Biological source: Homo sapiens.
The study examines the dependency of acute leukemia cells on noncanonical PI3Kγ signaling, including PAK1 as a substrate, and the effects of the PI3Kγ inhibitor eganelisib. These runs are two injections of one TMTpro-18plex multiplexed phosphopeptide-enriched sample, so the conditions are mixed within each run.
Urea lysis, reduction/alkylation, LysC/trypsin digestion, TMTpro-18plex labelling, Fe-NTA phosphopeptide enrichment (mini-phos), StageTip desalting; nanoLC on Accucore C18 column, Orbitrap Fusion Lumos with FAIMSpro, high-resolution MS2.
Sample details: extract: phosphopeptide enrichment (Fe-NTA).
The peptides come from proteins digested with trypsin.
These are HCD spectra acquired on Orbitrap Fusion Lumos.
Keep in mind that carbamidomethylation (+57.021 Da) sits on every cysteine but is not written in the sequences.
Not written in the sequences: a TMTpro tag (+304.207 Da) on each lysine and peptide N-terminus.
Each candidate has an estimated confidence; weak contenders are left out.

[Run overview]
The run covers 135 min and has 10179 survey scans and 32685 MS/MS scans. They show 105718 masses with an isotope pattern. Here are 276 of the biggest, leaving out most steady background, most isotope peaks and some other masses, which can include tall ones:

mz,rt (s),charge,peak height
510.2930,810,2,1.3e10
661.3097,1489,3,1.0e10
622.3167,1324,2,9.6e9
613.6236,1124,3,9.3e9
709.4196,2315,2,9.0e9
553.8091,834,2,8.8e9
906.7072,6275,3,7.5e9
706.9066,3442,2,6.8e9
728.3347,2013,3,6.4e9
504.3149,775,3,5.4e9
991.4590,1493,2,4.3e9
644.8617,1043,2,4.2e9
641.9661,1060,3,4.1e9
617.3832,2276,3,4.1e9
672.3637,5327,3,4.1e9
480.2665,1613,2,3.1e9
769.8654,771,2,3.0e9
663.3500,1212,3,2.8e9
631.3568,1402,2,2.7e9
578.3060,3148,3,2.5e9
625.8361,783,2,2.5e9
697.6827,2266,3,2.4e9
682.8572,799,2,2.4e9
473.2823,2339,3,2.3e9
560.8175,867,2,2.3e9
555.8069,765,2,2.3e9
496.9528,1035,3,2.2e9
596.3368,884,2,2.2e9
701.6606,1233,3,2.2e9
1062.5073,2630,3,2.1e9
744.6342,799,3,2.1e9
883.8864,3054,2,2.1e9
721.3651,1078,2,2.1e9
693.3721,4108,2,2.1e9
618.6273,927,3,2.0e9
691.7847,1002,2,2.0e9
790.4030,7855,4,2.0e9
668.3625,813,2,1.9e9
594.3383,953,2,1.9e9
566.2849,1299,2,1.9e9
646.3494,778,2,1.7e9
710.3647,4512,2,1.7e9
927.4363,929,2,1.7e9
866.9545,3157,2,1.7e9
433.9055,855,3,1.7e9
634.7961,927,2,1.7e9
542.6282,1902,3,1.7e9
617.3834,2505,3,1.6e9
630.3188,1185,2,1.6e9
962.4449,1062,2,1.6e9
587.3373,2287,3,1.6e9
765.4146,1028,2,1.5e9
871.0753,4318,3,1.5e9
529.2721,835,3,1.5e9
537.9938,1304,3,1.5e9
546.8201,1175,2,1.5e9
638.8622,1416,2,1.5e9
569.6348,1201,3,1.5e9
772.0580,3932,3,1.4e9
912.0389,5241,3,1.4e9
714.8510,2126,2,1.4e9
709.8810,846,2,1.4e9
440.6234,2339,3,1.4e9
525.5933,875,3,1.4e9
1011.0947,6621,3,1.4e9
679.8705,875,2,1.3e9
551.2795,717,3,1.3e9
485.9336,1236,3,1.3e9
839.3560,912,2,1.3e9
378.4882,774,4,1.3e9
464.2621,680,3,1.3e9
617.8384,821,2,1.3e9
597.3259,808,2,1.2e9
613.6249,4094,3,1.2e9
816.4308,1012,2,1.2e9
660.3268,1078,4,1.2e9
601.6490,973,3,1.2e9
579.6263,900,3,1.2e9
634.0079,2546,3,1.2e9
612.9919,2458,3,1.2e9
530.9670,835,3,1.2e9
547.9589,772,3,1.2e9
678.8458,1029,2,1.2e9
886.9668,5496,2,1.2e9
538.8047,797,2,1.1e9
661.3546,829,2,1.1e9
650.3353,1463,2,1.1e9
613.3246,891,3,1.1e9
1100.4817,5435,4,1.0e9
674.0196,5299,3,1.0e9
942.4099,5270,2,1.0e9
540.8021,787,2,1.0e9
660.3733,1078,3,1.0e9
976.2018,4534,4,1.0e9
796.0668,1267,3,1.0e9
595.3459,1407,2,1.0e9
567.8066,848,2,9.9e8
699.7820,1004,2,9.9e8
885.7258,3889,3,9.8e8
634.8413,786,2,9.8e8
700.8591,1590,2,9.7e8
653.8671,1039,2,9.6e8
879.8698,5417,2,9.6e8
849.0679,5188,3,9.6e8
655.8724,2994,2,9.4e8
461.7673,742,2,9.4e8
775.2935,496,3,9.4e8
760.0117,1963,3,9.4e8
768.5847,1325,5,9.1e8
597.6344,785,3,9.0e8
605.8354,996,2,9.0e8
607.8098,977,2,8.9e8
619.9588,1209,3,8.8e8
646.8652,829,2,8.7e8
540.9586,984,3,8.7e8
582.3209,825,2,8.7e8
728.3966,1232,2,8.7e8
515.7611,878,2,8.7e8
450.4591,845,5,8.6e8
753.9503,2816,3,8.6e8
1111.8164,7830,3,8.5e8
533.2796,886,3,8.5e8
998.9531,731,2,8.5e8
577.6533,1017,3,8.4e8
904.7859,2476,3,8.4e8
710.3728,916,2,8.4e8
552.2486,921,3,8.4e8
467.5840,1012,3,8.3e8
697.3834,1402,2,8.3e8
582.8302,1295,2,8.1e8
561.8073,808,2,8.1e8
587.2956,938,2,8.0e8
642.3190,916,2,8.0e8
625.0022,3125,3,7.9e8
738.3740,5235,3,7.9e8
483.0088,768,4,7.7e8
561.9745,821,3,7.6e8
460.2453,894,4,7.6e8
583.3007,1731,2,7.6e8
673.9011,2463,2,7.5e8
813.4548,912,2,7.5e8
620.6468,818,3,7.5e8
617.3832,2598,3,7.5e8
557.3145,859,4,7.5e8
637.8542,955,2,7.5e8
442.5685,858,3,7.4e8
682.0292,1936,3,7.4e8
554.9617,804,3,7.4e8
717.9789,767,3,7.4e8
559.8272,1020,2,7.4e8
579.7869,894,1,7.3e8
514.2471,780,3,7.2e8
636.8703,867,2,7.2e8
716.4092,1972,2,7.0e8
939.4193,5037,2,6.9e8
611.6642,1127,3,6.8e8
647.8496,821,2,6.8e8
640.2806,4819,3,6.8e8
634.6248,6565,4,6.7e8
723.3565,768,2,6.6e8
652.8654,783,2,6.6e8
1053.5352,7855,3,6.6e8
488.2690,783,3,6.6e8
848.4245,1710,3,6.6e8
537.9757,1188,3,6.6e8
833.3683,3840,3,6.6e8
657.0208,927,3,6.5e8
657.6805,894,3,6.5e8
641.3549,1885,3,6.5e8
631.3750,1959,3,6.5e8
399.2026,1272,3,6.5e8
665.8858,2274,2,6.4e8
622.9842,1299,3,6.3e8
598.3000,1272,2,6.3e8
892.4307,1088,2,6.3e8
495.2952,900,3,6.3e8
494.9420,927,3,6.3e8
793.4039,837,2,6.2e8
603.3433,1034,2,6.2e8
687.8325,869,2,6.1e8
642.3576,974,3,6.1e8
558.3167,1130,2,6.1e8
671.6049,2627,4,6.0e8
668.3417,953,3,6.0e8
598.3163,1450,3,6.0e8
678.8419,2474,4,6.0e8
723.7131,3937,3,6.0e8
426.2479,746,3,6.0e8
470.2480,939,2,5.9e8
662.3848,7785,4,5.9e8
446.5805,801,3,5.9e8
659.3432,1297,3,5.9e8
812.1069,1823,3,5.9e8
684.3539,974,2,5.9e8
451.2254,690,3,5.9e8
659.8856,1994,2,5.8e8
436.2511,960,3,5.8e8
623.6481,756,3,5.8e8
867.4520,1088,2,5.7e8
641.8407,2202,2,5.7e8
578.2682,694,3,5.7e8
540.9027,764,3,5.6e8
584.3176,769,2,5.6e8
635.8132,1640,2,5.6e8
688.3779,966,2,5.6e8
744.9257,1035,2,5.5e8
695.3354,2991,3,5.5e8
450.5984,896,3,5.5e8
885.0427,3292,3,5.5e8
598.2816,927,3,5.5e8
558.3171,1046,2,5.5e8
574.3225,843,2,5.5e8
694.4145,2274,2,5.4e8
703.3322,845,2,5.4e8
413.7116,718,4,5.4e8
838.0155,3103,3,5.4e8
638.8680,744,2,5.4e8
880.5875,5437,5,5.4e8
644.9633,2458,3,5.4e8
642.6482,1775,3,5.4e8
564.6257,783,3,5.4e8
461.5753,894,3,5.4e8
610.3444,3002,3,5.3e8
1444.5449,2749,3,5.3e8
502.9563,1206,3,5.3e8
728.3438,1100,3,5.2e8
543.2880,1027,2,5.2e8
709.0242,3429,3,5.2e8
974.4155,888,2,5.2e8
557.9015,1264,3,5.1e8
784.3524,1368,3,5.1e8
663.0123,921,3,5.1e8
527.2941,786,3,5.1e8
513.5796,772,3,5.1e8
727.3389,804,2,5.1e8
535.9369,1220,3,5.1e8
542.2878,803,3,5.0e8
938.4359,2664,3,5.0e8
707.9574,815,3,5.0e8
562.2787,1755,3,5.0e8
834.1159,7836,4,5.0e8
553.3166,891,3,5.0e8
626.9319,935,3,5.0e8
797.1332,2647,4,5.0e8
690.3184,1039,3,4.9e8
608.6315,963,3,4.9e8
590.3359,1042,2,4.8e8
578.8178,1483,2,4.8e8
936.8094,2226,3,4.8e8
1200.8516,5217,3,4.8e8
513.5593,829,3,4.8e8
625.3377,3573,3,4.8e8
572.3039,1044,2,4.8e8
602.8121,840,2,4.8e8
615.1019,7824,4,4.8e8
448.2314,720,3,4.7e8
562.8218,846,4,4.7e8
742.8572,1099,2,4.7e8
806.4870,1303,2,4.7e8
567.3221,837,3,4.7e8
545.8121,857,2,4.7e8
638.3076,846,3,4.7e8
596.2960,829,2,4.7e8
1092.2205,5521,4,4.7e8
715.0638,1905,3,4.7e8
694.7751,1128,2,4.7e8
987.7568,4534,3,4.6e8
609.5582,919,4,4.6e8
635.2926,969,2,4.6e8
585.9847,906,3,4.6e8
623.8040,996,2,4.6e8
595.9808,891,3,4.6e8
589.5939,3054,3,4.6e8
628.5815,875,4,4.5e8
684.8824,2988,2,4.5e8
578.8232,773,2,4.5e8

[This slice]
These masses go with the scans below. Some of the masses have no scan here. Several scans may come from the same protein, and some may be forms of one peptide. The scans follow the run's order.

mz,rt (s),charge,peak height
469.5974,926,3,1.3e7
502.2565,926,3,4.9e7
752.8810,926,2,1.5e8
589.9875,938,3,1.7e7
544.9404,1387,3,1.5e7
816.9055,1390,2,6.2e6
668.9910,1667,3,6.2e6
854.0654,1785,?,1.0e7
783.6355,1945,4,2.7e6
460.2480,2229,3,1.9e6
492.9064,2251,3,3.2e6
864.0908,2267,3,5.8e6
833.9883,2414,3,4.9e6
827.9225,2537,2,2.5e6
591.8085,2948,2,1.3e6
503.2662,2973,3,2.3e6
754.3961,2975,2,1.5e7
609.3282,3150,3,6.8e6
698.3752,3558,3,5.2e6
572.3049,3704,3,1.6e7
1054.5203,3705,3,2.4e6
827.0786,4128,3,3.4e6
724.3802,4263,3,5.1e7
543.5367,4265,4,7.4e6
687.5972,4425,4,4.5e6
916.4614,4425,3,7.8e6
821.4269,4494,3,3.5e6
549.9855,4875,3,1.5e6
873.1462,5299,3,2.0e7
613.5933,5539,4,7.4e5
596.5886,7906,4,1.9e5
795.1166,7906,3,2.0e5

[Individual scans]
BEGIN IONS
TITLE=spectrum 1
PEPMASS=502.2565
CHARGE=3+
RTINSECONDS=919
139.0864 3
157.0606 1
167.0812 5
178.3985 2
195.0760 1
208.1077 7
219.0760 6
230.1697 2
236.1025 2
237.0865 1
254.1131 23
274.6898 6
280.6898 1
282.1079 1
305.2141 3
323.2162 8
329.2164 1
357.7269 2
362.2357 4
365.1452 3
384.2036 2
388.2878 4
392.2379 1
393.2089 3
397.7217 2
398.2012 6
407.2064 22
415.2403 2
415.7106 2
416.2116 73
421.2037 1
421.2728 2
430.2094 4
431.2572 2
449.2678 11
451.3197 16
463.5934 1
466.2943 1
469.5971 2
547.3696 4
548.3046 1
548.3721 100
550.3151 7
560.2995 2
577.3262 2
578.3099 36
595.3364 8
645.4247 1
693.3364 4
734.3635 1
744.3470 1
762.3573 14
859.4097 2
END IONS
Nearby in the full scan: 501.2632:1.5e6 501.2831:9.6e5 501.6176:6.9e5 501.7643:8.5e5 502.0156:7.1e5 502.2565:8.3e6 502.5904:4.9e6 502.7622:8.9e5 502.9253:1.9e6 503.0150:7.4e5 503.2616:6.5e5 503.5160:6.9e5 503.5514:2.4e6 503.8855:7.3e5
Proposed peptide: GSEDS[Phospho]PPK
Match probability: 99%
Matched peaks:
274.6898,y2^2
305.2141,tag ion
323.2162,y3^2
357.7269,y4-H3PO4^2
362.2357,b1
398.2012,y4-NH3^2
415.2403,y5-H3PO4^2
421.2728,a2
431.2572,b2-H2O
449.2678,b2
451.3197,y1
469.5971,prec-H3PO4^3
548.3721,y2
550.3151,a3
560.2995,b3-H2O
578.3099,b3
645.4247,y3
693.3364,b4
762.3573,b5-H3PO4
859.4097,b6-H3PO4

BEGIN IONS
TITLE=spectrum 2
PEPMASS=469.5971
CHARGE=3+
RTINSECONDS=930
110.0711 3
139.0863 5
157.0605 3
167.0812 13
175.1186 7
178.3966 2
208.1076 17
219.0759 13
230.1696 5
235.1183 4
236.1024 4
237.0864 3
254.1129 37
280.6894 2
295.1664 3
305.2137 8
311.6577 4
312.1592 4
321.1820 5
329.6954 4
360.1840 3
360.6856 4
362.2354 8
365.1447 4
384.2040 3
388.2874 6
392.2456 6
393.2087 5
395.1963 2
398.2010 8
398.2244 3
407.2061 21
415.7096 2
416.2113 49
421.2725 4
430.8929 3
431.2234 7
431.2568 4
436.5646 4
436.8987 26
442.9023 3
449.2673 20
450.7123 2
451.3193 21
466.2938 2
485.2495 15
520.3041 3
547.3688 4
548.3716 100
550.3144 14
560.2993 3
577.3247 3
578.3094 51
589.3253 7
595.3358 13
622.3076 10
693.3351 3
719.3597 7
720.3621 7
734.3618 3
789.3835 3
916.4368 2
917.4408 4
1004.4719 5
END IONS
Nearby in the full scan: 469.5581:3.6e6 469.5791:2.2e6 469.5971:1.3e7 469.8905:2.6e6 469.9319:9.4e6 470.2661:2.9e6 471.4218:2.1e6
Compared with scan 1, the neutral mass is about 97.98 Da lighter. The peaks in common include that scan's b1, b2, b3, b4, y1 and y2.
Proposed peptide: GSEDS[Dehydrated]PPK
Match probability: 90%
Matched peaks:
305.2137,tag ion
362.2354,b1
421.2725,a2
431.2568,b2-H2O
449.2673,b2
451.3193,y1
548.3716,y2
550.3144,a3
560.2993,b3-H2O
578.3094,b3
693.3351,b4

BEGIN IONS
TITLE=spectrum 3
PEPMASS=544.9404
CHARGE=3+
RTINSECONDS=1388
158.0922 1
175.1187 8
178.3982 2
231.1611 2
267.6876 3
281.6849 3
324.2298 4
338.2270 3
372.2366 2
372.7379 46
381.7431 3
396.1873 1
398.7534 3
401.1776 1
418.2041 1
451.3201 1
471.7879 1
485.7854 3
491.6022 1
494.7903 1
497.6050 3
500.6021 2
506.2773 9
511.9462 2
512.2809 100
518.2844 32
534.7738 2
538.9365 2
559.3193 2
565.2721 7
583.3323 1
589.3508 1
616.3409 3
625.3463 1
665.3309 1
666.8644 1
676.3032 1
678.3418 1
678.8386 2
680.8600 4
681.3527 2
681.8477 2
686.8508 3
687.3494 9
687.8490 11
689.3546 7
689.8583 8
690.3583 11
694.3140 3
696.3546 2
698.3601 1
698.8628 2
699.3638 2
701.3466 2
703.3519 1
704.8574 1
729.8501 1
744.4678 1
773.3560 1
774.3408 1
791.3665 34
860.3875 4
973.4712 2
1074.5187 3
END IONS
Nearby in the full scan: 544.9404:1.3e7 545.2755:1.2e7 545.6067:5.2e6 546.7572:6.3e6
Proposed peptide: RTLS[Phospho]PEFNER
Match probability: 99%
Matched peaks:
158.0922,y1-NH3
175.1187,y1
231.1611,b1^2
281.6849,b2^2
338.2270,b3^2
372.7379,b4-H3PO4^2
396.1873,y6^2
401.1776,y3-NH3
418.2041,y3
485.7854,b6-H3PO4^2
512.2809,prec-H3PO4^3
534.7738,b6^2
538.9365,prec-H2O^3
559.3193,b7-H3PO4^2
565.2721,y4
616.3409,b8-H3PO4^2
665.3309,b8^2
676.3032,y5-H2O
680.8600,b9-H3PO4^2
694.3140,y5
729.8501,b9^2
744.4678,b4-H3PO4
773.3560,y6-H2O
774.3408,y6-NH3
791.3665,y6
860.3875,y7-H3PO4
973.4712,y8-H3PO4
1074.5187,y9-H3PO4

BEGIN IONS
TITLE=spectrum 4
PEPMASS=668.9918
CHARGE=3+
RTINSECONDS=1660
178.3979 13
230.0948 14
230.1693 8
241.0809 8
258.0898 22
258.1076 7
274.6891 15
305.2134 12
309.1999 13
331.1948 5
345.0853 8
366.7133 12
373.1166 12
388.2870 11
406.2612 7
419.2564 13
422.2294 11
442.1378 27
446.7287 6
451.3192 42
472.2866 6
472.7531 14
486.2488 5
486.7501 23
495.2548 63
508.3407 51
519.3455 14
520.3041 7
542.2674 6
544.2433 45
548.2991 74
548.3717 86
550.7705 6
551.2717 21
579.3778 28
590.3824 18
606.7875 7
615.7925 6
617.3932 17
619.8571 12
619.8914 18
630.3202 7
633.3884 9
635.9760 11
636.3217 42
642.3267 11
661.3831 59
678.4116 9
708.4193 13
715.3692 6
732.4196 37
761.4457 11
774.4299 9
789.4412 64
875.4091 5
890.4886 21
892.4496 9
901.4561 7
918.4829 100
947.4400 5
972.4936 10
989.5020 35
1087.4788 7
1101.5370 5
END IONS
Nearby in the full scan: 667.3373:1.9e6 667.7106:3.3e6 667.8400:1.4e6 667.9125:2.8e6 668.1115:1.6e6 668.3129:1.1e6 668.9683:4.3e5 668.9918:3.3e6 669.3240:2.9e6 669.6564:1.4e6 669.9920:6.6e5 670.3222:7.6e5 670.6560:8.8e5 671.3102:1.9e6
Proposed peptide: NELQEPCDS[Phospho]PK
Match probability: 99%
Matched peaks:
230.0948,int. PC-CO
258.0898,int. PC
258.1076,int. QE
274.6891,y2^2
305.2134,tag ion
309.1999,y3-H3PO4^2
366.7133,y4-H3PO4^2
373.1166,int. PCD
419.2564,b1
446.7287,y5-H3PO4^2
451.3192,y1
495.2548,y6-H3PO4^2
520.3041,a2
544.2433,y6^2
548.2991,b2
548.3717,y2
617.3932,y3-H3PO4
633.3884,a3
661.3831,b3
715.3692,y3
732.4196,y4-H3PO4
761.4457,a4
789.4412,b4
890.4886,a5
892.4496,y5-H3PO4
901.4561,b5-NH3
918.4829,b5
989.5020,y6-H3PO4
1087.4788,y6

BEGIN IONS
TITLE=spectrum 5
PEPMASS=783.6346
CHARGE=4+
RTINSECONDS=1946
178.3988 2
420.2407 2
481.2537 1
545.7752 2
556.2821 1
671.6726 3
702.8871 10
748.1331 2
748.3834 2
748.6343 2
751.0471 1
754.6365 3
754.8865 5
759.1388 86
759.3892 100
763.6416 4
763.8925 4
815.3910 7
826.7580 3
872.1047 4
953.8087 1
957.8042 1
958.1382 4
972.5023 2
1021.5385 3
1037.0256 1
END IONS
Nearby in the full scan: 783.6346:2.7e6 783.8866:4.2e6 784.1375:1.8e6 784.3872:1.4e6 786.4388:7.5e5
Proposed peptide: DGGGVRDEGPAAAGDGLGRPLGPTPS[Phospho]QSR
Match probability: 25%
Runners-up: DGGGVRDEGPAAAGDGLGRPLGPTPSQS[Phospho]R, probability 20%; DGGGVRDEGPAAAGDGLGRPLGPT[Phospho]PSQSR, probability 15%
Positional isomers that this scan does not fully resolve.
Matched peaks for the first candidate:
420.2407,b1
481.2537,b7^2
545.7752,b8^2
556.2821,y5-H3PO4
671.6726,b19^3
702.8871,y14-H3PO4^2
759.1388,prec-H3PO4^4
759.3892,prec-H3PO4^4 isotope
815.3910,b15^2
826.7580,b24^3
972.5023,y21-H3PO4^2
1021.5385,y10-H3PO4
1037.0256,y22-H3PO4^2

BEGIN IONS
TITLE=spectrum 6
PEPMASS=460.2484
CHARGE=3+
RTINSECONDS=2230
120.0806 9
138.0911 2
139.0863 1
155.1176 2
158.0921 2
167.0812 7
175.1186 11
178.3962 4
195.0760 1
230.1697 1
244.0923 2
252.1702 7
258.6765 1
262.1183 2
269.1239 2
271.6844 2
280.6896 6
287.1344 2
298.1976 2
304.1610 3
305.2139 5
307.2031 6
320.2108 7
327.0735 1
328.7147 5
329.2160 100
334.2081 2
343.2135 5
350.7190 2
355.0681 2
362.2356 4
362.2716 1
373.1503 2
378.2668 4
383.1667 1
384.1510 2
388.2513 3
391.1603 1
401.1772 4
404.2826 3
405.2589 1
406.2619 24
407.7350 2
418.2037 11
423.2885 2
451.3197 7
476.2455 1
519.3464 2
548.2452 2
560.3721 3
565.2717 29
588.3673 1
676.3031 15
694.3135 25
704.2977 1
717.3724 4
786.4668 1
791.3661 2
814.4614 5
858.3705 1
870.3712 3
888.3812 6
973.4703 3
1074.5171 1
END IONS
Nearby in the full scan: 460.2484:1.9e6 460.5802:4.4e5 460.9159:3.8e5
Against scan 3, this peptide measures about 254.08 Da lighter. Recurring here: that scan's y1, y3, y4, y5 and y6.
Proposed peptide: TLS[Dehydrated]PEFNER
Match probability: 90%
Matched peaks:
120.0806,immonium F
139.0863,int. S[Dehydrated]P-CO
158.0921,y1-NH3
167.0812,int. S[Dehydrated]P
175.1186,y1
244.0923,int. NE
262.1183,int. FN
287.1344,y2-NH3
304.1610,y2
305.2139,tag ion
373.1503,int. EFN-H2O
378.2668,a1
391.1603,int. EFN
401.1772,y3-NH3
406.2619,b1
418.2037,y3
519.3464,b2
548.2452,y4-NH3
560.3721,a3
565.2717,y4
588.3673,b3
676.3031,y5-H2O
694.3135,y5
786.4668,a5
791.3661,y6
814.4614,b5
973.4703,y8

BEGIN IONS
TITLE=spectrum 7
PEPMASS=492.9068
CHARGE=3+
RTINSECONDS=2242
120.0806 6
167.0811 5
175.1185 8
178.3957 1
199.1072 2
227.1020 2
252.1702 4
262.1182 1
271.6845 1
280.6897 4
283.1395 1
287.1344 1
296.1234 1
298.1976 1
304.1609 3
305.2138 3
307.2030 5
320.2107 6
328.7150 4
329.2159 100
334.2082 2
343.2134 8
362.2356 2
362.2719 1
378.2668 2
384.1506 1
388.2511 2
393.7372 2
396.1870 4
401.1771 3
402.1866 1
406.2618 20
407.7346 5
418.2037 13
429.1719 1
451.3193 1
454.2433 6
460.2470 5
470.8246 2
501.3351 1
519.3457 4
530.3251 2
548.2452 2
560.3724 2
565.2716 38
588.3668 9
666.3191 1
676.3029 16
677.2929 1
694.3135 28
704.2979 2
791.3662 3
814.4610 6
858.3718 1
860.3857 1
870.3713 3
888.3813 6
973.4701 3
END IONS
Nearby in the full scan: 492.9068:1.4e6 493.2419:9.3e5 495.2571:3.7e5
Against scan 3, the neutral mass is about 156.10 Da lighter. The peaks in common include scan 3's y1, y3, y4, y5, y6 and y6^2.
Proposed peptide: TLS[Phospho]PEFNER
Match probability: 99%
Matched peaks:
120.0806,immonium F
175.1185,y1
199.1072,int. PE-CO
227.1020,int. PE
262.1182,int. FN
283.1395,y4^2
287.1344,y2-NH3
304.1609,y2
305.2138,tag ion
378.2668,a1
396.1870,y6^2
401.1771,y3-NH3
406.2618,b1
418.2037,y3
460.2470,prec-H3PO4^3
501.3351,b2-H2O
519.3457,b2
548.2452,y4-NH3
565.2716,y4
588.3668,b3-H3PO4
676.3029,y5-H2O
677.2929,y5-NH3
694.3135,y5
791.3662,y6
814.4610,b5-H3PO4
860.3857,y7-H3PO4
973.4701,y8-H3PO4

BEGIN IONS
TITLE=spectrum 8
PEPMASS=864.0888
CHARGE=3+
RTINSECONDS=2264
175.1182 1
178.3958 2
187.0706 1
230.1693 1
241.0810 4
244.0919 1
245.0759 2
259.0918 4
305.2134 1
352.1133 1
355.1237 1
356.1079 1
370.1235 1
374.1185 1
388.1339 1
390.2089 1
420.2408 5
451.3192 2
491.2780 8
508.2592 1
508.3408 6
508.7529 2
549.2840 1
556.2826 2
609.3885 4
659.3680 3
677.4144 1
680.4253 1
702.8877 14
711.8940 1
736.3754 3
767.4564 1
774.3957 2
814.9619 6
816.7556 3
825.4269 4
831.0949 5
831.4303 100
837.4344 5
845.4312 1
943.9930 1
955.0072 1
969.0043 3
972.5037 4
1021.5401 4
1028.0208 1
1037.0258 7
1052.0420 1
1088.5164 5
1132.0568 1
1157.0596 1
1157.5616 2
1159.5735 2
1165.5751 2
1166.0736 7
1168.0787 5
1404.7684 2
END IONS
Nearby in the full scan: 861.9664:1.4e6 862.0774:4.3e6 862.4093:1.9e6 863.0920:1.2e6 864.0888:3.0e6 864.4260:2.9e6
Proposed peptide: DEGPAAAGDGLGRPLGPTPS[Phospho]QSR
Match probability: 75%
Runners-up: DEGPAAAGDGLGRPLGPT[Phospho]PSQSR, probability 10%
Positional isomers that this scan does not fully resolve.
Matched peaks for the first candidate:
175.1182,y1
187.0706,int. EG
244.0919,int. AGD
305.2134,tag ion
390.2089,y3
420.2408,b1
549.2840,b2
556.2826,y5-H3PO4
702.8877,y14-H3PO4^2
736.3754,b13^2
774.3957,b5
831.4303,prec-H3PO4^3
845.4312,b6
943.9930,y20-H3PO4^2
969.0043,b18^2
972.5037,y21-H3PO4^2
1021.5401,y10-H3PO4
1037.0258,y22-H3PO4^2
1052.0420,b20-H3PO4^2
1088.5164,b9
1404.7684,y14-H3PO4

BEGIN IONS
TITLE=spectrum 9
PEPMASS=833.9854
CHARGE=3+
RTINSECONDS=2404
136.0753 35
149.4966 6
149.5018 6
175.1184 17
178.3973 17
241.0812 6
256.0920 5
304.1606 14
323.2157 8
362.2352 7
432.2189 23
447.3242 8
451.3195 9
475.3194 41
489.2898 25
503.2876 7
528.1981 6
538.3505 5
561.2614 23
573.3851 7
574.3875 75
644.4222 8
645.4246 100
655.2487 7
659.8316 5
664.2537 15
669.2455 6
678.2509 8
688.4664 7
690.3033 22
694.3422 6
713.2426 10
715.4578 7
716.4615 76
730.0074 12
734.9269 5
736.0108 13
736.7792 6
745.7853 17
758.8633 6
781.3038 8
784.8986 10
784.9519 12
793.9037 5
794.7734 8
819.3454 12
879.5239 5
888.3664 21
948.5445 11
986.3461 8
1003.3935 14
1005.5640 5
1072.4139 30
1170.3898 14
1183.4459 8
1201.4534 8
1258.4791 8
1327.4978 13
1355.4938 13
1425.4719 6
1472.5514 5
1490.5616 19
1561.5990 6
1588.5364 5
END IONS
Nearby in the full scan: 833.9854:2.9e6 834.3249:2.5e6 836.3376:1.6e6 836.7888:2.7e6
Proposed peptide: GLVAAYS[Phospho]GES[Phospho]DS[Phospho]EEEQER
Match probability: 98%
Matched peaks:
136.0753,immonium Y
175.1184,y1
304.1606,y2
362.2352,b1
432.2189,y3
447.3242,a2
475.3194,b2
561.2614,y4
574.3875,b3
645.4246,b4
688.4664,a5
690.3033,y5
716.4615,b5
819.3454,y6
879.5239,b6
888.3664,y7-H3PO4
948.5445,b7-H3PO4
986.3461,y7
1003.3935,y8-H3PO4
1005.5640,b8-H3PO4
1170.3898,y9-H3PO4

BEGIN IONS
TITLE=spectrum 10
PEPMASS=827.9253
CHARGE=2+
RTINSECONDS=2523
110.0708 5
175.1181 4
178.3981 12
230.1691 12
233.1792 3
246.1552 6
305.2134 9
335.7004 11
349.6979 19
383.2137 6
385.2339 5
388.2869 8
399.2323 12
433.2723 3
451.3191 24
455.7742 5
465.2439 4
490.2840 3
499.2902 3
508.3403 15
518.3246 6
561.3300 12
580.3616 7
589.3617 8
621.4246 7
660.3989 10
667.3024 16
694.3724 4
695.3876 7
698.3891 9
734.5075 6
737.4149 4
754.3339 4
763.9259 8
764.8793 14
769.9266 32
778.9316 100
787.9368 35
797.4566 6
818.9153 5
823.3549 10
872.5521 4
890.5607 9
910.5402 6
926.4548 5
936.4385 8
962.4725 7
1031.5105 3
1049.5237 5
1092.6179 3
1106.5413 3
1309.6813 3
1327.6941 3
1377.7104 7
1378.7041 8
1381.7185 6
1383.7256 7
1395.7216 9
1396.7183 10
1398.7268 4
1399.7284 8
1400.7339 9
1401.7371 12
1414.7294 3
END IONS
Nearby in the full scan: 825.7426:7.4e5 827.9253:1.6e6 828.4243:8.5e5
Proposed peptide: CSDSS[Phospho]LLGK
Match probability: 95%
Matched peaks:
305.2134,tag ion
451.3191,y1
465.2439,b1
508.3403,y2
621.4246,y3
667.3024,b3
734.5075,y4
754.3339,b4
778.9316,prec-H3PO4^2
818.9153,prec-H2O^2
823.3549,b5-H3PO4
890.5607,y6-H3PO4
936.4385,b6-H3PO4
1049.5237,b7-H3PO4
1092.6179,y8-H3PO4
1106.5413,b8-H3PO4

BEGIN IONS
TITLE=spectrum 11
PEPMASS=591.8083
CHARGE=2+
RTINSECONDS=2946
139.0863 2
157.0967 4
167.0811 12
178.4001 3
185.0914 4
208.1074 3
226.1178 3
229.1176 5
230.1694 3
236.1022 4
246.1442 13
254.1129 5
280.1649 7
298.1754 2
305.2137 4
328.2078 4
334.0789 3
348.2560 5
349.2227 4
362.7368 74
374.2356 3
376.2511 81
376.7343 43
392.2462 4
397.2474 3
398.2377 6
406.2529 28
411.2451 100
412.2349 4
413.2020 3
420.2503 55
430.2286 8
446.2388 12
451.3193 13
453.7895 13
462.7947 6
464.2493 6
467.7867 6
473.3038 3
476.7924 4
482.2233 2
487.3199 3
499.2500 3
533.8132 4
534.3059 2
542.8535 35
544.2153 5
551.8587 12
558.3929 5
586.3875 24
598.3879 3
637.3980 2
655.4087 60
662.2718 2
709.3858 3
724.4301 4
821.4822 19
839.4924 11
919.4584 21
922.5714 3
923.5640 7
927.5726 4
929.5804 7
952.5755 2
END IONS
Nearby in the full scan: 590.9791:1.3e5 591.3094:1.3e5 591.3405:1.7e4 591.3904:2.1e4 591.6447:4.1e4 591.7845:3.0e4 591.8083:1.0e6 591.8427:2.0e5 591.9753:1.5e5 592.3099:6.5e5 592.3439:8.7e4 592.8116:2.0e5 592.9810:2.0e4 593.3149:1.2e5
Proposed peptide: APLS[Phospho]PSLN
Match probability: 99%
Matched peaks:
229.1176,y2-NH3
246.1442,y2
280.1649,int. PSL-H2O
298.1754,int. PSL
305.2137,tag ion
348.2560,a1
376.2511,b1
413.2020,y4-NH3
430.2286,y4
473.3038,b2
499.2500,y5-H3PO4
558.3929,a3
586.3875,b3
655.4087,b4-H3PO4
709.3858,y7-H3PO4
839.4924,b6-H3PO4
919.4584,b6-H2O
952.5755,b7-H3PO4

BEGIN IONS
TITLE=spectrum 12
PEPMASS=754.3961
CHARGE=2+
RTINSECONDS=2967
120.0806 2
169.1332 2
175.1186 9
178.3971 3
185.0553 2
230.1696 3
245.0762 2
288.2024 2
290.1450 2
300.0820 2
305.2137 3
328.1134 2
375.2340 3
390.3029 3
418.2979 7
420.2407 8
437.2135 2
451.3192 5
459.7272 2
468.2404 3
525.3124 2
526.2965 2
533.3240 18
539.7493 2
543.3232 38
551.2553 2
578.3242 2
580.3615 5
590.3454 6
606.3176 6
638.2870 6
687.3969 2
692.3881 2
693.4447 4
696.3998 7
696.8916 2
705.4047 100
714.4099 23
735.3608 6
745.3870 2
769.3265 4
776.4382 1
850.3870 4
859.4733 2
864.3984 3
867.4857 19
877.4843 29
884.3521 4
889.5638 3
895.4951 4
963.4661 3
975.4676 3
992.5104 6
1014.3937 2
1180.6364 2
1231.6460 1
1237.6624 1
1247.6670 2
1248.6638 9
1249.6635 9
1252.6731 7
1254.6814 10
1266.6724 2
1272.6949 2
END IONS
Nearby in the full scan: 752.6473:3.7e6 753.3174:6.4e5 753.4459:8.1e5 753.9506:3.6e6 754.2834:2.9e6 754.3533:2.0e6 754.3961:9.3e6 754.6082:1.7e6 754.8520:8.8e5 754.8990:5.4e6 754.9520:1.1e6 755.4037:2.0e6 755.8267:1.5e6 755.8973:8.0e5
Proposed peptide: IDGPPT[Phospho]PASLR
Match probability: 99%
Matched peaks:
175.1186,y1
288.2024,y2
305.2137,tag ion
375.2340,y3
390.3029,a1
418.2979,b1
459.7272,y8^2
525.3124,y5-H2O
526.2965,y5-NH3
533.3240,b2
543.3232,y5
590.3454,b3
687.3969,b4
705.4047,prec-H3PO4^2
745.3870,prec-H2O^2
867.4857,b6-H3PO4
877.4843,y9-H3PO4
975.4676,y9
992.5104,y10-H3PO4

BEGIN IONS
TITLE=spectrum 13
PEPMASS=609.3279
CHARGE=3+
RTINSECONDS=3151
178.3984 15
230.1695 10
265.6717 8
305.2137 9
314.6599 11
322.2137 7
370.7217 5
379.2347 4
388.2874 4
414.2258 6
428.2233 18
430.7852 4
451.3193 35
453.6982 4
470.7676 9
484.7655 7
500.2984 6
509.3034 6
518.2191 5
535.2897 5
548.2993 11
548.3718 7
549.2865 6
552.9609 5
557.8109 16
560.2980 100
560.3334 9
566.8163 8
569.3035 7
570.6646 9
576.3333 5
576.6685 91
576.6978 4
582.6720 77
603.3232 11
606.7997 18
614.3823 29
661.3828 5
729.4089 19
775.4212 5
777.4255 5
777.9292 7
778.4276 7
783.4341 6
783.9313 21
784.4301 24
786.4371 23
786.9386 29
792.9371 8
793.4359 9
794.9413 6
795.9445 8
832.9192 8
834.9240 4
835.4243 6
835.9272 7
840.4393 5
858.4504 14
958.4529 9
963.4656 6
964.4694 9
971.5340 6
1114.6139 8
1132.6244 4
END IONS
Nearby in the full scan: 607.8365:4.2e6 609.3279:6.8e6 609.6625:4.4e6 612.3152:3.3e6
Proposed peptide: RS[Phospho]LNLEDYK
Match probability: 99%
Matched peaks:
265.6717,b2-H3PO4^2
305.2137,tag ion
314.6599,b2^2
322.2137,b3-H3PO4^2
379.2347,b4-H3PO4^2
428.2233,b4^2
451.3193,y1
484.7655,b5^2
500.2984,b6-H3PO4^2
549.2865,b6^2
557.8109,b7-H3PO4^2
576.6685,prec-H3PO4^3
603.3232,prec-H2O^3
606.7997,b7^2
614.3823,y2
729.4089,y3
840.4393,y4-H2O
858.4504,y4
971.5340,y5
1114.6139,b7-H3PO4

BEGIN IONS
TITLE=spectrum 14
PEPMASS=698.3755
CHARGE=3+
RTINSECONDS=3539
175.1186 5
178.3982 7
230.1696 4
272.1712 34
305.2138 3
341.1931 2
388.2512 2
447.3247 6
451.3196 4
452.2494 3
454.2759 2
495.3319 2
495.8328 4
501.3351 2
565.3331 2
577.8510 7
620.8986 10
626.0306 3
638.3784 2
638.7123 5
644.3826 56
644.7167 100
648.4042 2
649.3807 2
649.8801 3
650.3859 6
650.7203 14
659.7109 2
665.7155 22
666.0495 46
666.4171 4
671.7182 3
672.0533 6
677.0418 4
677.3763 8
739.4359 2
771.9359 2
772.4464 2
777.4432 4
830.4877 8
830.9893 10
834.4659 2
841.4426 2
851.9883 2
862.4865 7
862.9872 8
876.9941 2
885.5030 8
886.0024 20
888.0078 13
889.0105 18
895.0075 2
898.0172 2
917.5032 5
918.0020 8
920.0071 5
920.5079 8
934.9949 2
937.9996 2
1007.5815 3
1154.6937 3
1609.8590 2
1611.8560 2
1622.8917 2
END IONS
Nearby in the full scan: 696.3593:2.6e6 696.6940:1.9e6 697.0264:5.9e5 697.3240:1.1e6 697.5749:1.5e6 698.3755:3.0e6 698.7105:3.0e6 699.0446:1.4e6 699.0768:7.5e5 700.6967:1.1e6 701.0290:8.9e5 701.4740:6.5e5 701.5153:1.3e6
Proposed peptide: M[Oxidation]IFEGPNKLS[Phospho]PR
Match probability: 99%
Matched peaks:
175.1186,y1
272.1712,y2
305.2138,tag ion
341.1931,y3-H3PO4
452.2494,b1
454.2759,y4-H3PO4
501.3351,b2-CH4SO
565.3331,b2
577.8510,y8-H3PO4^2
648.4042,b3-CH4SO
665.7155,prec-H3PO4^3
666.0495,prec-H3PO4^3 isotope
677.0418,prec-CH4SO^3
677.3763,prec-CH4SO^3 isotope
772.4464,y11-H3PO4^2
777.4432,b4-CH4SO
834.4659,b5-CH4SO
841.4426,b4
862.4865,b10-H3PO4^2
862.9872,b10-H3PO4^2 isotope
1154.6937,y8-H3PO4

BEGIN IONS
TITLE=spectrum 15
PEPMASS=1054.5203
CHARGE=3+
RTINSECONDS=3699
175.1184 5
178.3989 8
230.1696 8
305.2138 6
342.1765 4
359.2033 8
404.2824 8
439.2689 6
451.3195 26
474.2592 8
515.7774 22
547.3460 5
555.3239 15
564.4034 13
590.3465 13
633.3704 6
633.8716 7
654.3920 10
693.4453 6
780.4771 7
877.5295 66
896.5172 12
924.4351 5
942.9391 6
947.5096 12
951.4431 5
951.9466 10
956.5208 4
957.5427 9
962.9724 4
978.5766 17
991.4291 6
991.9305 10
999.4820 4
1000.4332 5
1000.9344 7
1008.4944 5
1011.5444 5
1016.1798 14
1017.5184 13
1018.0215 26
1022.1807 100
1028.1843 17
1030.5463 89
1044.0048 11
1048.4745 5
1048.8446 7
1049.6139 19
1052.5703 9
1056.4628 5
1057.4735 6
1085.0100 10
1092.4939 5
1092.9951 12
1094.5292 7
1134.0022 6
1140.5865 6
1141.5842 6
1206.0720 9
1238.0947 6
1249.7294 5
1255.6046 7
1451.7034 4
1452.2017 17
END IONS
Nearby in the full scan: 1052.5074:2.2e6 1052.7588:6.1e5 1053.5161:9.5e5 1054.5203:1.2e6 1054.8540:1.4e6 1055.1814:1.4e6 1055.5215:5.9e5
Proposed peptide: EERIDT[Phospho]PPACTEESIATPSEIK
Match probability: 99%
Matched peaks:
305.2138,tag ion
439.2689,y5^2
451.3195,y1
474.2592,b5^2
515.7774,b6-H3PO4^2
564.4034,y2
693.4453,y3
780.4771,y4
877.5295,y5
947.5096,b5
951.4431,b14-H3PO4^2
978.5766,y6
991.4291,b14-H2O^2
991.9305,b14-H2O^2 isotope
1000.4332,b14^2
1000.9344,b14^2 isotope
1017.5184,y16^2
1018.0215,y16^2 isotope
1030.5463,b6-H3PO4
1048.8446,prec-NH3^3
1049.6139,y7
1092.4939,b16^2
1092.9951,b16^2 isotope
1134.0022,b17-H2O^2
1249.7294,y9

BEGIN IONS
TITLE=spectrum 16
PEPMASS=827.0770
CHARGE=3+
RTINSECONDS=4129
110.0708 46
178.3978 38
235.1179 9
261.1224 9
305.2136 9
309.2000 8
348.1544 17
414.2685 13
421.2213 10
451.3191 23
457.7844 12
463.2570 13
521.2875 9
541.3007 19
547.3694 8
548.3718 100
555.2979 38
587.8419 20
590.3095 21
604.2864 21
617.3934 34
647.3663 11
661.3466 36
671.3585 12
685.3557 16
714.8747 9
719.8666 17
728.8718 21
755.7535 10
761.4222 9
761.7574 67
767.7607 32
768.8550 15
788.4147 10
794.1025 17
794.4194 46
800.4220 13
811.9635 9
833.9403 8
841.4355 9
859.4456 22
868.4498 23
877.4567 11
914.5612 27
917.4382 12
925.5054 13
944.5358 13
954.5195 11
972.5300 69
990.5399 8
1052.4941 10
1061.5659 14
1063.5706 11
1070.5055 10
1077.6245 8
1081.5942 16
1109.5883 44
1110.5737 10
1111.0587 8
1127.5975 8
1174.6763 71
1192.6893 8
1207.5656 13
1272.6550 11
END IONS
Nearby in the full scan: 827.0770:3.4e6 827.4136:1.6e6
Proposed peptide: SES[Phospho]APTLHPYSPLS[Phospho]PK
Match probability: 95%
Matched peaks:
110.0708,immonium H
235.1179,int. HP
261.1224,int. PY
305.2136,tag ion
309.2000,y3-H3PO4^2
348.1544,int. PYS
414.2685,y5-H3PO4^2
451.3191,y1
457.7844,y6-H3PO4^2
463.2570,y5^2
521.2875,b2
548.3718,y2
555.2979,b8-H3PO4^2
587.8419,y8-H3PO4^2
590.3095,b3-H3PO4
604.2864,b8^2
617.3934,y3-H3PO4
661.3466,b4-H3PO4
685.3557,b10-H3PO4^2
728.8718,b11-H3PO4^2
768.8550,b11-H2O^2
794.4194,prec-H3PO4^3
811.9635,y12-H3PO4^2
833.9403,b13-H3PO4^2
859.4456,b6-H3PO4
914.5612,y6-H3PO4
917.4382,b14-H3PO4^2
925.5054,y5
972.5300,b7-H3PO4
1052.4941,b7-H2O
1070.5055,b7
1077.6245,y7-H3PO4
1109.5883,b8-H3PO4
1174.6763,y8-H3PO4
1207.5656,b8
1272.6550,y8

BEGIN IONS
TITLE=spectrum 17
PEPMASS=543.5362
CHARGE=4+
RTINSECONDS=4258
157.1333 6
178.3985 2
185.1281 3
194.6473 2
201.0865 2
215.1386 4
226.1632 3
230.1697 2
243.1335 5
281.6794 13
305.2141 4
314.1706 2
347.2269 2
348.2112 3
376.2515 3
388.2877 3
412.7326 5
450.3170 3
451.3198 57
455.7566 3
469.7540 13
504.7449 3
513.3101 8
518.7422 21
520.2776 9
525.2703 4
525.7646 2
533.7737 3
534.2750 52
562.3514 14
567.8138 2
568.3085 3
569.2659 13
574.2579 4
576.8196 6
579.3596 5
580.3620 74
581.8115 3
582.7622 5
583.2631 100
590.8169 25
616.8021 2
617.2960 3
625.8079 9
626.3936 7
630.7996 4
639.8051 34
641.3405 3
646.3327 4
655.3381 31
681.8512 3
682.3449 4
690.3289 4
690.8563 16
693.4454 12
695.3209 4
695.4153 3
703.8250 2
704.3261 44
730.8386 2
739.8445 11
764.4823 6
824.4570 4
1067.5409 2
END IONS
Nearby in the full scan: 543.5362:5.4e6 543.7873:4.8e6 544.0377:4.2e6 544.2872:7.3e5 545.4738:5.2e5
Proposed peptide: AHLS[Phospho]ENELEALEK
Match probability: 99%
Matched peaks:
157.1333,int. AL-CO
185.1281,int. AL
201.0865,int. EA
215.1386,int. EL-CO
226.1632,y1^2
243.1335,int. EL
281.6794,y2-H2O^2
305.2141,tag ion
314.1706,int. LEA
347.2269,y3^2
348.2112,b4-H3PO4^2
376.2515,b1
412.7326,b5-H3PO4^2
451.3198,y1
469.7540,b6-H3PO4^2
513.3101,b2
518.7422,b6^2
534.2750,b7-H3PO4^2
562.3514,y2-H2O
574.2579,b7-H2O^2
580.3620,y2
583.2631,b7^2
590.8169,b8-H3PO4^2
626.3936,b3
630.7996,b8-H2O^2
639.8051,b8^2
655.3381,b9-H3PO4^2
690.8563,b10-H3PO4^2
693.4454,y3
695.3209,b9-H2O^2
695.4153,b4-H3PO4
704.3261,b9^2
730.8386,b10-H2O^2
739.8445,b10^2
764.4823,y4
824.4570,b5-H3PO4
1067.5409,b7-H3PO4

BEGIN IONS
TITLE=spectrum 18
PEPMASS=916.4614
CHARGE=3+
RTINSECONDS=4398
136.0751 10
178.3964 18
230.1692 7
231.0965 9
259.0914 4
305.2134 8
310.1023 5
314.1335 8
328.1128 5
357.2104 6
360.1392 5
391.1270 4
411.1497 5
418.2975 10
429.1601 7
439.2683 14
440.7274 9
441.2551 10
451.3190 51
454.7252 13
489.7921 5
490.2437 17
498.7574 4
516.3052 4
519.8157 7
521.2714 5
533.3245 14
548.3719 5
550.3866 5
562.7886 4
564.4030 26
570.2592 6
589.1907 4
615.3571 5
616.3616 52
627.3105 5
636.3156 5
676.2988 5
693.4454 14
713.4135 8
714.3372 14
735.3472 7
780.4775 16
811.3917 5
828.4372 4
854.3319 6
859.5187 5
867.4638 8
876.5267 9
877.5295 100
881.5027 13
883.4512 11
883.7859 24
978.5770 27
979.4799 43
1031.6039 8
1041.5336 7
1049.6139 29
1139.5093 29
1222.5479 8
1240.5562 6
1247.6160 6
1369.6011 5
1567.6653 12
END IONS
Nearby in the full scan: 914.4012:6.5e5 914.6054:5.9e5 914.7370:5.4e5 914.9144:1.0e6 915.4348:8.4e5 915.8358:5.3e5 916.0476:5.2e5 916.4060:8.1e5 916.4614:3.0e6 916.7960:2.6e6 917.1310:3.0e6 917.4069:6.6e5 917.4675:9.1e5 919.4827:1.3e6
Against scan 15, this peptide measures about 414.18 Da lighter. Recurring here: that scan's y1, y2, y3, y4, y5, y5^2, y6 and y7. Moved by the same mass: scan 15's b5 to 533.3245 (b2 here).
Proposed peptide: IDT[Phospho]PPACTEESIATPSEIK
Match probability: 99%
Matched peaks:
231.0965,int. TE
259.0914,int. EE
305.2134,tag ion
314.1335,int. PSE
360.1392,int. TEE
391.1270,int. CTE
418.2975,b1
439.2683,y5^2
451.3190,y1
489.7921,y6^2
516.3052,y7-H2O^2
533.3245,b2
564.4030,y2
616.3616,b3-H3PO4
693.4454,y3
713.4135,b4-H3PO4
714.3372,b3
780.4775,y4
811.3917,b4
859.5187,y5-H2O
877.5295,y5
881.5027,b6-H3PO4
978.5770,y6
979.4799,b6
1031.6039,y7-H2O
1041.5336,b7-H3PO4
1049.6139,y7
1139.5093,b7
1222.5479,b8-H2O
1240.5562,b8
1369.6011,b9
1567.6653,b11-H2O

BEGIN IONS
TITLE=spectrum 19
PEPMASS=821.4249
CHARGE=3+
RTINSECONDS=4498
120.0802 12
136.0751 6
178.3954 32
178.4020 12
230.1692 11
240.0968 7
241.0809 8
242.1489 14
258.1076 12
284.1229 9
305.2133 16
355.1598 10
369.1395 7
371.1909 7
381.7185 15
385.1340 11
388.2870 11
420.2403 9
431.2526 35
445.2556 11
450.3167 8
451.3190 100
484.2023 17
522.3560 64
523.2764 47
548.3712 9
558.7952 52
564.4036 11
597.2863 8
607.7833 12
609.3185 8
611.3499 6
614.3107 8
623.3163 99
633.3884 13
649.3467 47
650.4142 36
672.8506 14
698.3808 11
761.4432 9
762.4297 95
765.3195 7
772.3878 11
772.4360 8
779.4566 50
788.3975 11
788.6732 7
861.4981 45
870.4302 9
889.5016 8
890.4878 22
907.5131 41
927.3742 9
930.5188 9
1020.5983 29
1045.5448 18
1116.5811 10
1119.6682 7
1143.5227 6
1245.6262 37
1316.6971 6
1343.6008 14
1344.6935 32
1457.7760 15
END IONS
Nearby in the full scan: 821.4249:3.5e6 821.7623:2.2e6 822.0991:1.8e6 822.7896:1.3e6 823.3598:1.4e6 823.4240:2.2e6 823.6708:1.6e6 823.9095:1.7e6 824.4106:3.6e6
Proposed peptide: DTQIVS[Phospho]DAEVIQEQAK
Match probability: 99%
Matched peaks:
240.0968,int. QE-H2O
242.1489,int. QI
258.1076,int. QE
305.2133,tag ion
371.1909,int. IQE
381.7185,y4-NH3^2
420.2403,b1
445.2556,y5-H2O^2
451.3190,y1
522.3560,y2
633.3884,y3-NH3
649.3467,b3
650.4142,y3
761.4432,y4-H2O
762.4297,b4
779.4566,y4
861.4981,b5
889.5016,y5-H2O
890.4878,y5-NH3
907.5131,y5
930.5188,b6-H3PO4
1020.5983,y6
1045.5448,b7-H3PO4
1116.5811,b8-H3PO4
1119.6682,y7
1143.5227,b7
1245.6262,b9-H3PO4
1343.6008,b9
1344.6935,b10-H3PO4
1457.7760,b11-H3PO4

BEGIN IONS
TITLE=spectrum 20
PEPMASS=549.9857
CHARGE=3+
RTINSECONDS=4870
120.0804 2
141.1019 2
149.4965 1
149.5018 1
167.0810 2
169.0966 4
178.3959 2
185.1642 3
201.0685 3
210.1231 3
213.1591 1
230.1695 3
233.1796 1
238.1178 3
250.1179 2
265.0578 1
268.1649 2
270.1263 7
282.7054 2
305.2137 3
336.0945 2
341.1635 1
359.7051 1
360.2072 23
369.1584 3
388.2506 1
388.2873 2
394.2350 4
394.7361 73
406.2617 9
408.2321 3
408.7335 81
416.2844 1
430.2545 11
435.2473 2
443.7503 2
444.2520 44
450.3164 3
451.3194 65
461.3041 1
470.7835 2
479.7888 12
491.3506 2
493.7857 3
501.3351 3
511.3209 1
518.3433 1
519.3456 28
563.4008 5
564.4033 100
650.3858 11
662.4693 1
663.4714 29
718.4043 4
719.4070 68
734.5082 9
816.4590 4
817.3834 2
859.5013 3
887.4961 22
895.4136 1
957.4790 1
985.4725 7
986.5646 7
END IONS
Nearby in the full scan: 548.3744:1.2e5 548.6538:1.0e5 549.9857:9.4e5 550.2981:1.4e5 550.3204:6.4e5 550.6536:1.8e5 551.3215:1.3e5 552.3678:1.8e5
Proposed peptide: TIMS[Phospho]PAVLK
Match probability: 99%
Matched peaks:
141.1019,int. PA-CO
169.0966,int. PA
185.1642,int. VL-CO
213.1591,int. VL
265.0578,int. S[Phospho]P
268.1649,int. PAV
282.7054,y2^2
305.2137,tag ion
336.0945,int. S[Phospho]PA
406.2617,b1
416.2844,y5^2
451.3194,y1
491.3506,a2
501.3351,b2-H2O
519.3456,b2
564.4033,y2
650.3858,b3
663.4714,y3
719.4070,b4-H3PO4
734.5082,y4
816.4590,b5-H3PO4
817.3834,b4
887.4961,b6-H3PO4
957.4790,a6
985.4725,b6
986.5646,b7-H3PO4

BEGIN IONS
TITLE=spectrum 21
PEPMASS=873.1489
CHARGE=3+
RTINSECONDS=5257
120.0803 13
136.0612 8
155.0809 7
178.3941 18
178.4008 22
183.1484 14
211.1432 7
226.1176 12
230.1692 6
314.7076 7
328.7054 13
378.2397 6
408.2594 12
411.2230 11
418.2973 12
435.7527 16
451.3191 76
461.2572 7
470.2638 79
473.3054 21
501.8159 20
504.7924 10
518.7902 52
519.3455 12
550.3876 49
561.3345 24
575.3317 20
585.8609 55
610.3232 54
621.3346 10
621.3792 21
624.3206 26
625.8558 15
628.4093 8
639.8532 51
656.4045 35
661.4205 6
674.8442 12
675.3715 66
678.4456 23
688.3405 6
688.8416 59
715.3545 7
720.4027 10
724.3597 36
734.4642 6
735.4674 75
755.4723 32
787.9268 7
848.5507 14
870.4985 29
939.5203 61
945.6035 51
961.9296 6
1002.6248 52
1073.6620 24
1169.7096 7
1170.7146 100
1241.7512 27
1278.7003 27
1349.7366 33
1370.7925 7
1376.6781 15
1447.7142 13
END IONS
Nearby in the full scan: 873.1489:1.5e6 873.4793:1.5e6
Proposed peptide: LTHVDS[Phospho]PLEAPAGPLGQVK
Match probability: 99%
Matched peaks:
155.0809,int. GP
183.1484,int. PL-CO
211.1432,int. PL
226.1176,int. PAG
328.7054,b3^2
378.2397,b4^2
411.2230,int. PLEA
418.2973,b1
435.7527,b5^2
451.3191,y1
470.2638,b6-H3PO4^2
473.3054,y6^2
501.8159,y7^2
518.7902,b7-H3PO4^2
519.3455,b2
550.3876,y2
575.3317,b8-H3PO4^2
585.8609,y9^2
621.3792,y10^2
624.3206,b8^2
628.4093,a3
639.8532,b9-H3PO4^2
656.4045,b3
661.4205,y3-NH3
675.3715,b10-H3PO4^2
678.4456,y3
688.8416,b9^2
715.3545,b10-H2O^2
724.3597,b10^2
735.4674,y4
755.4723,b4
787.9268,b13-H3PO4^2
848.5507,y5
870.4985,b5
939.5203,b6-H3PO4
945.6035,y6
1002.6248,y7
1073.6620,y8
1170.7146,y9
1241.7512,y10
1278.7003,b9-H3PO4
1349.7366,b10-H3PO4
1370.7925,y11
1376.6781,b9
1447.7142,b10

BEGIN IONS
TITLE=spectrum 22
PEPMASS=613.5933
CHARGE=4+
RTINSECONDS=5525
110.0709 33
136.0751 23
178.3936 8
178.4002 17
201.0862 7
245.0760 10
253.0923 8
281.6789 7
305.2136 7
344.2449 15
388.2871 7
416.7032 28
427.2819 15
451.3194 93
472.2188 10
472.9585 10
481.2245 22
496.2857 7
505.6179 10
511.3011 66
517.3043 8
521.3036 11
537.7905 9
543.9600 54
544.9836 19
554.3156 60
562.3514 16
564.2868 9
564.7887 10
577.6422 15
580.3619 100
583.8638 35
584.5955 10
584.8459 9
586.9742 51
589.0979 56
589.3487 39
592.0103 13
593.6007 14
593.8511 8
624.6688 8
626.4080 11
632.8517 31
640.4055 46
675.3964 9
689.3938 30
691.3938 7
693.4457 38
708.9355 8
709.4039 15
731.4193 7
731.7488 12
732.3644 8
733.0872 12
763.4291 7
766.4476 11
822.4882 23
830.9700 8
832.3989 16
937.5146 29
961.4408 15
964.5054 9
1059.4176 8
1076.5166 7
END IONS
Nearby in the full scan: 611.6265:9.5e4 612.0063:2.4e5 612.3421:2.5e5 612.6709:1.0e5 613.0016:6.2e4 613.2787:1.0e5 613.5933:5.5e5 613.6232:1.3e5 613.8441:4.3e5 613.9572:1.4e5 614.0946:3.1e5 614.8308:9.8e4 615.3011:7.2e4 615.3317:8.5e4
Proposed peptide: LLRPS[Phospho]LAELHDELEK
Match probability: 99%
Matched peaks:
110.0709,immonium H
201.0862,int. AE
245.0760,int. DE
253.0923,int. HD
281.6789,y2-H2O^2
305.2136,tag ion
344.2449,b3^2
427.2819,b5-H3PO4^2
451.3194,y1
505.6179,b10^3
537.7905,y6^2
543.9600,b11^3
562.3514,y2-H2O
580.3619,y2
583.8638,b8-H3PO4^2
586.9742,b12^3
589.0979,prec-H3PO4^4
589.3487,prec-H3PO4^4 isotope
624.6688,b13^3
632.8517,b8^2
640.4055,b9-H3PO4^2
689.3938,b9^2
693.4457,y3
708.9355,b10-H3PO4^2
766.4476,b11-H3PO4^2
822.4882,y4
830.9700,b12-H3PO4^2
937.5146,y5

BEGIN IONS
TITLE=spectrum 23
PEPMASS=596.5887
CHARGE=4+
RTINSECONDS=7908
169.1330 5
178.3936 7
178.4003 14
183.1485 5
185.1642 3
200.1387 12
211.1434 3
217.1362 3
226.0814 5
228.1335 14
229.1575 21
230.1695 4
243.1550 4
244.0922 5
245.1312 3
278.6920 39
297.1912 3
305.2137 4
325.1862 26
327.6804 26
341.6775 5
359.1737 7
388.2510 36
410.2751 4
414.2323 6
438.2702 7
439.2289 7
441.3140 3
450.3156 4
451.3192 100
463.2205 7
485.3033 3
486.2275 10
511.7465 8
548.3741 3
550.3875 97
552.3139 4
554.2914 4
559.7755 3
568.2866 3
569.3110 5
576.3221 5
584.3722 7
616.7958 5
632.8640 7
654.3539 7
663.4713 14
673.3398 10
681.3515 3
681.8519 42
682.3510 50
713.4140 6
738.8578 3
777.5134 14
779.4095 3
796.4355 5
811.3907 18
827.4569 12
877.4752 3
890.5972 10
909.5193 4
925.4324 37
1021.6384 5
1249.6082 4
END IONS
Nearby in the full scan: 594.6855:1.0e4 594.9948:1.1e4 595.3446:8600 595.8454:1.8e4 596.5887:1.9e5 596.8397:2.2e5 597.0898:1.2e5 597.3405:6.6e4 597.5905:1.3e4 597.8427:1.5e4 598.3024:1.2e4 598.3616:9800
Proposed peptide: T[Phospho]PVENPLNIMLNIVK
Match probability: 99%
Matched peaks:
183.1485,int. PL-CO
200.1387,int. LN-CO
211.1434,int. PL
217.1362,int. IM-CO
226.0814,int. EN-H2O
228.1335,int. LN
244.0922,int. EN
245.1312,int. IM
305.2137,tag ion
325.1862,int. NPL
359.1737,int. NIM
438.2702,int. PLNI
439.2289,int. NPLN
451.3192,y1
485.3033,b2-H3PO4
486.2275,b1
550.3875,y2
569.3110,int. PLNIM
584.3722,b3-H3PO4
654.3539,a3
663.4713,y3
682.3510,b3
713.4140,b4-H3PO4
777.5134,y4
811.3907,b4
827.4569,b5-H3PO4
890.5972,y5
925.4324,b5
1021.6384,y6
1249.6082,b8

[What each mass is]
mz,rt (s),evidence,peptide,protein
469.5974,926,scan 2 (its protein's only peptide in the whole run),GSEDS[Dehydrated]PPK,PTDSS1 (rests on one peptide)
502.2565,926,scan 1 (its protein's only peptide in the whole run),GSEDS[Phospho]PPK,PTDSS1 (rests on one peptide)
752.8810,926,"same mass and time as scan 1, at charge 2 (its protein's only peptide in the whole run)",GSEDS[Phospho]PPK,PTDSS1 (rests on one peptide)
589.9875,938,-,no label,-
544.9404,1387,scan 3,RTLS[Phospho]PEFNER,ESYT1
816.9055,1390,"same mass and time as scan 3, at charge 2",RTLS[Phospho]PEFNER,ESYT1
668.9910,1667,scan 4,NELQEPCDS[Phospho]PK,PCF11
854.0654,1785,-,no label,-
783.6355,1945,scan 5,DGGGVRDEGPAAAGDGLGRPLGPTPS[Phospho]QSR (only a guess),"SLC12A2, if the peptide is right"
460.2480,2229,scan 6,TLS[Dehydrated]PEFNER,ESYT1
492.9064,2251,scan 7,TLS[Phospho]PEFNER,ESYT1
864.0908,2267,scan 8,DEGPAAAGDGLGRPLGPTPS[Phospho]QSR (site uncertain),SLC12A2
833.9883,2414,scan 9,GLVAAYS[Phospho]GES[Phospho]DS[Phospho]EEEQER,RBM10
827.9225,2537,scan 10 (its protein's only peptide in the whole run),CSDSS[Phospho]LLGK,MIS18A (rests on one peptide)
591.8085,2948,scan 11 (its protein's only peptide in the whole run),APLS[Phospho]PSLN,FBXO42 (rests on one peptide)
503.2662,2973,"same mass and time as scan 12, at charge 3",IDGPPT[Phospho]PASLR,PCF11
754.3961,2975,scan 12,IDGPPT[Phospho]PASLR,PCF11
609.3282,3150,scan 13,RS[Phospho]LNLEDYK,RTF1
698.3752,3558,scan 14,M[Oxidation]IFEGPNKLS[Phospho]PR,PCF11
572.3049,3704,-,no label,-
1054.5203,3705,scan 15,EERIDT[Phospho]PPACTEESIATPSEIK,PCF11
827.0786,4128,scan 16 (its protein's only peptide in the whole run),SES[Phospho]APTLHPYSPLS[Phospho]PK,PPP1R13L (rests on one peptide)
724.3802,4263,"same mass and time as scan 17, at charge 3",AHLS[Phospho]ENELEALEK,RBM10
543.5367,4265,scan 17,AHLS[Phospho]ENELEALEK,RBM10
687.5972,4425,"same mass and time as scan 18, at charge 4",IDT[Phospho]PPACTEESIATPSEIK,PCF11
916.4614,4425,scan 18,IDT[Phospho]PPACTEESIATPSEIK,PCF11
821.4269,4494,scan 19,DTQIVS[Phospho]DAEVIQEQAK,KMT2E
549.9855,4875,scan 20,TIMS[Phospho]PAVLK,RBM10
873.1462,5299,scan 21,LTHVDS[Phospho]PLEAPAGPLGQVK,ESYT1
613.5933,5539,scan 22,LLRPS[Phospho]LAELHDELEK,SLC12A2
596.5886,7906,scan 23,T[Phospho]PVENPLNIMLNIVK,PCF11
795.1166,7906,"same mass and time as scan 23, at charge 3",T[Phospho]PVENPLNIMLNIVK,PCF11

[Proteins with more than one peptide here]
- Scans 3, 6, 7 and 21: 3 peptides of Extended synaptotagmin-1 (ESYT1, Q9BSJ8). These scans cover residues 958-976 and 1031-1040 of its 1104 residues.
- Scans 4, 12, 14, 15, 18 and 23: 6 peptides of Pre-mRNA cleavage complex 2 protein Pcf11 (PCF11, O94913). These scans cover residues 768-790, 1497-1522 and 1525-1546 of its 1555 residues.
- Scans 8 and 22: 2 peptides of Solute carrier family 12 member 2 (SLC12A2, P55011). These scans cover residues 58-80 and 238-252 of its 1212 residues. Scan 5 may belong here too.
- Scans 9, 17 and 20: 3 peptides of RNA-binding protein 10 (RBM10, P98175). These scans cover residues 528-536, 727-744 and 794-806 of its 930 residues.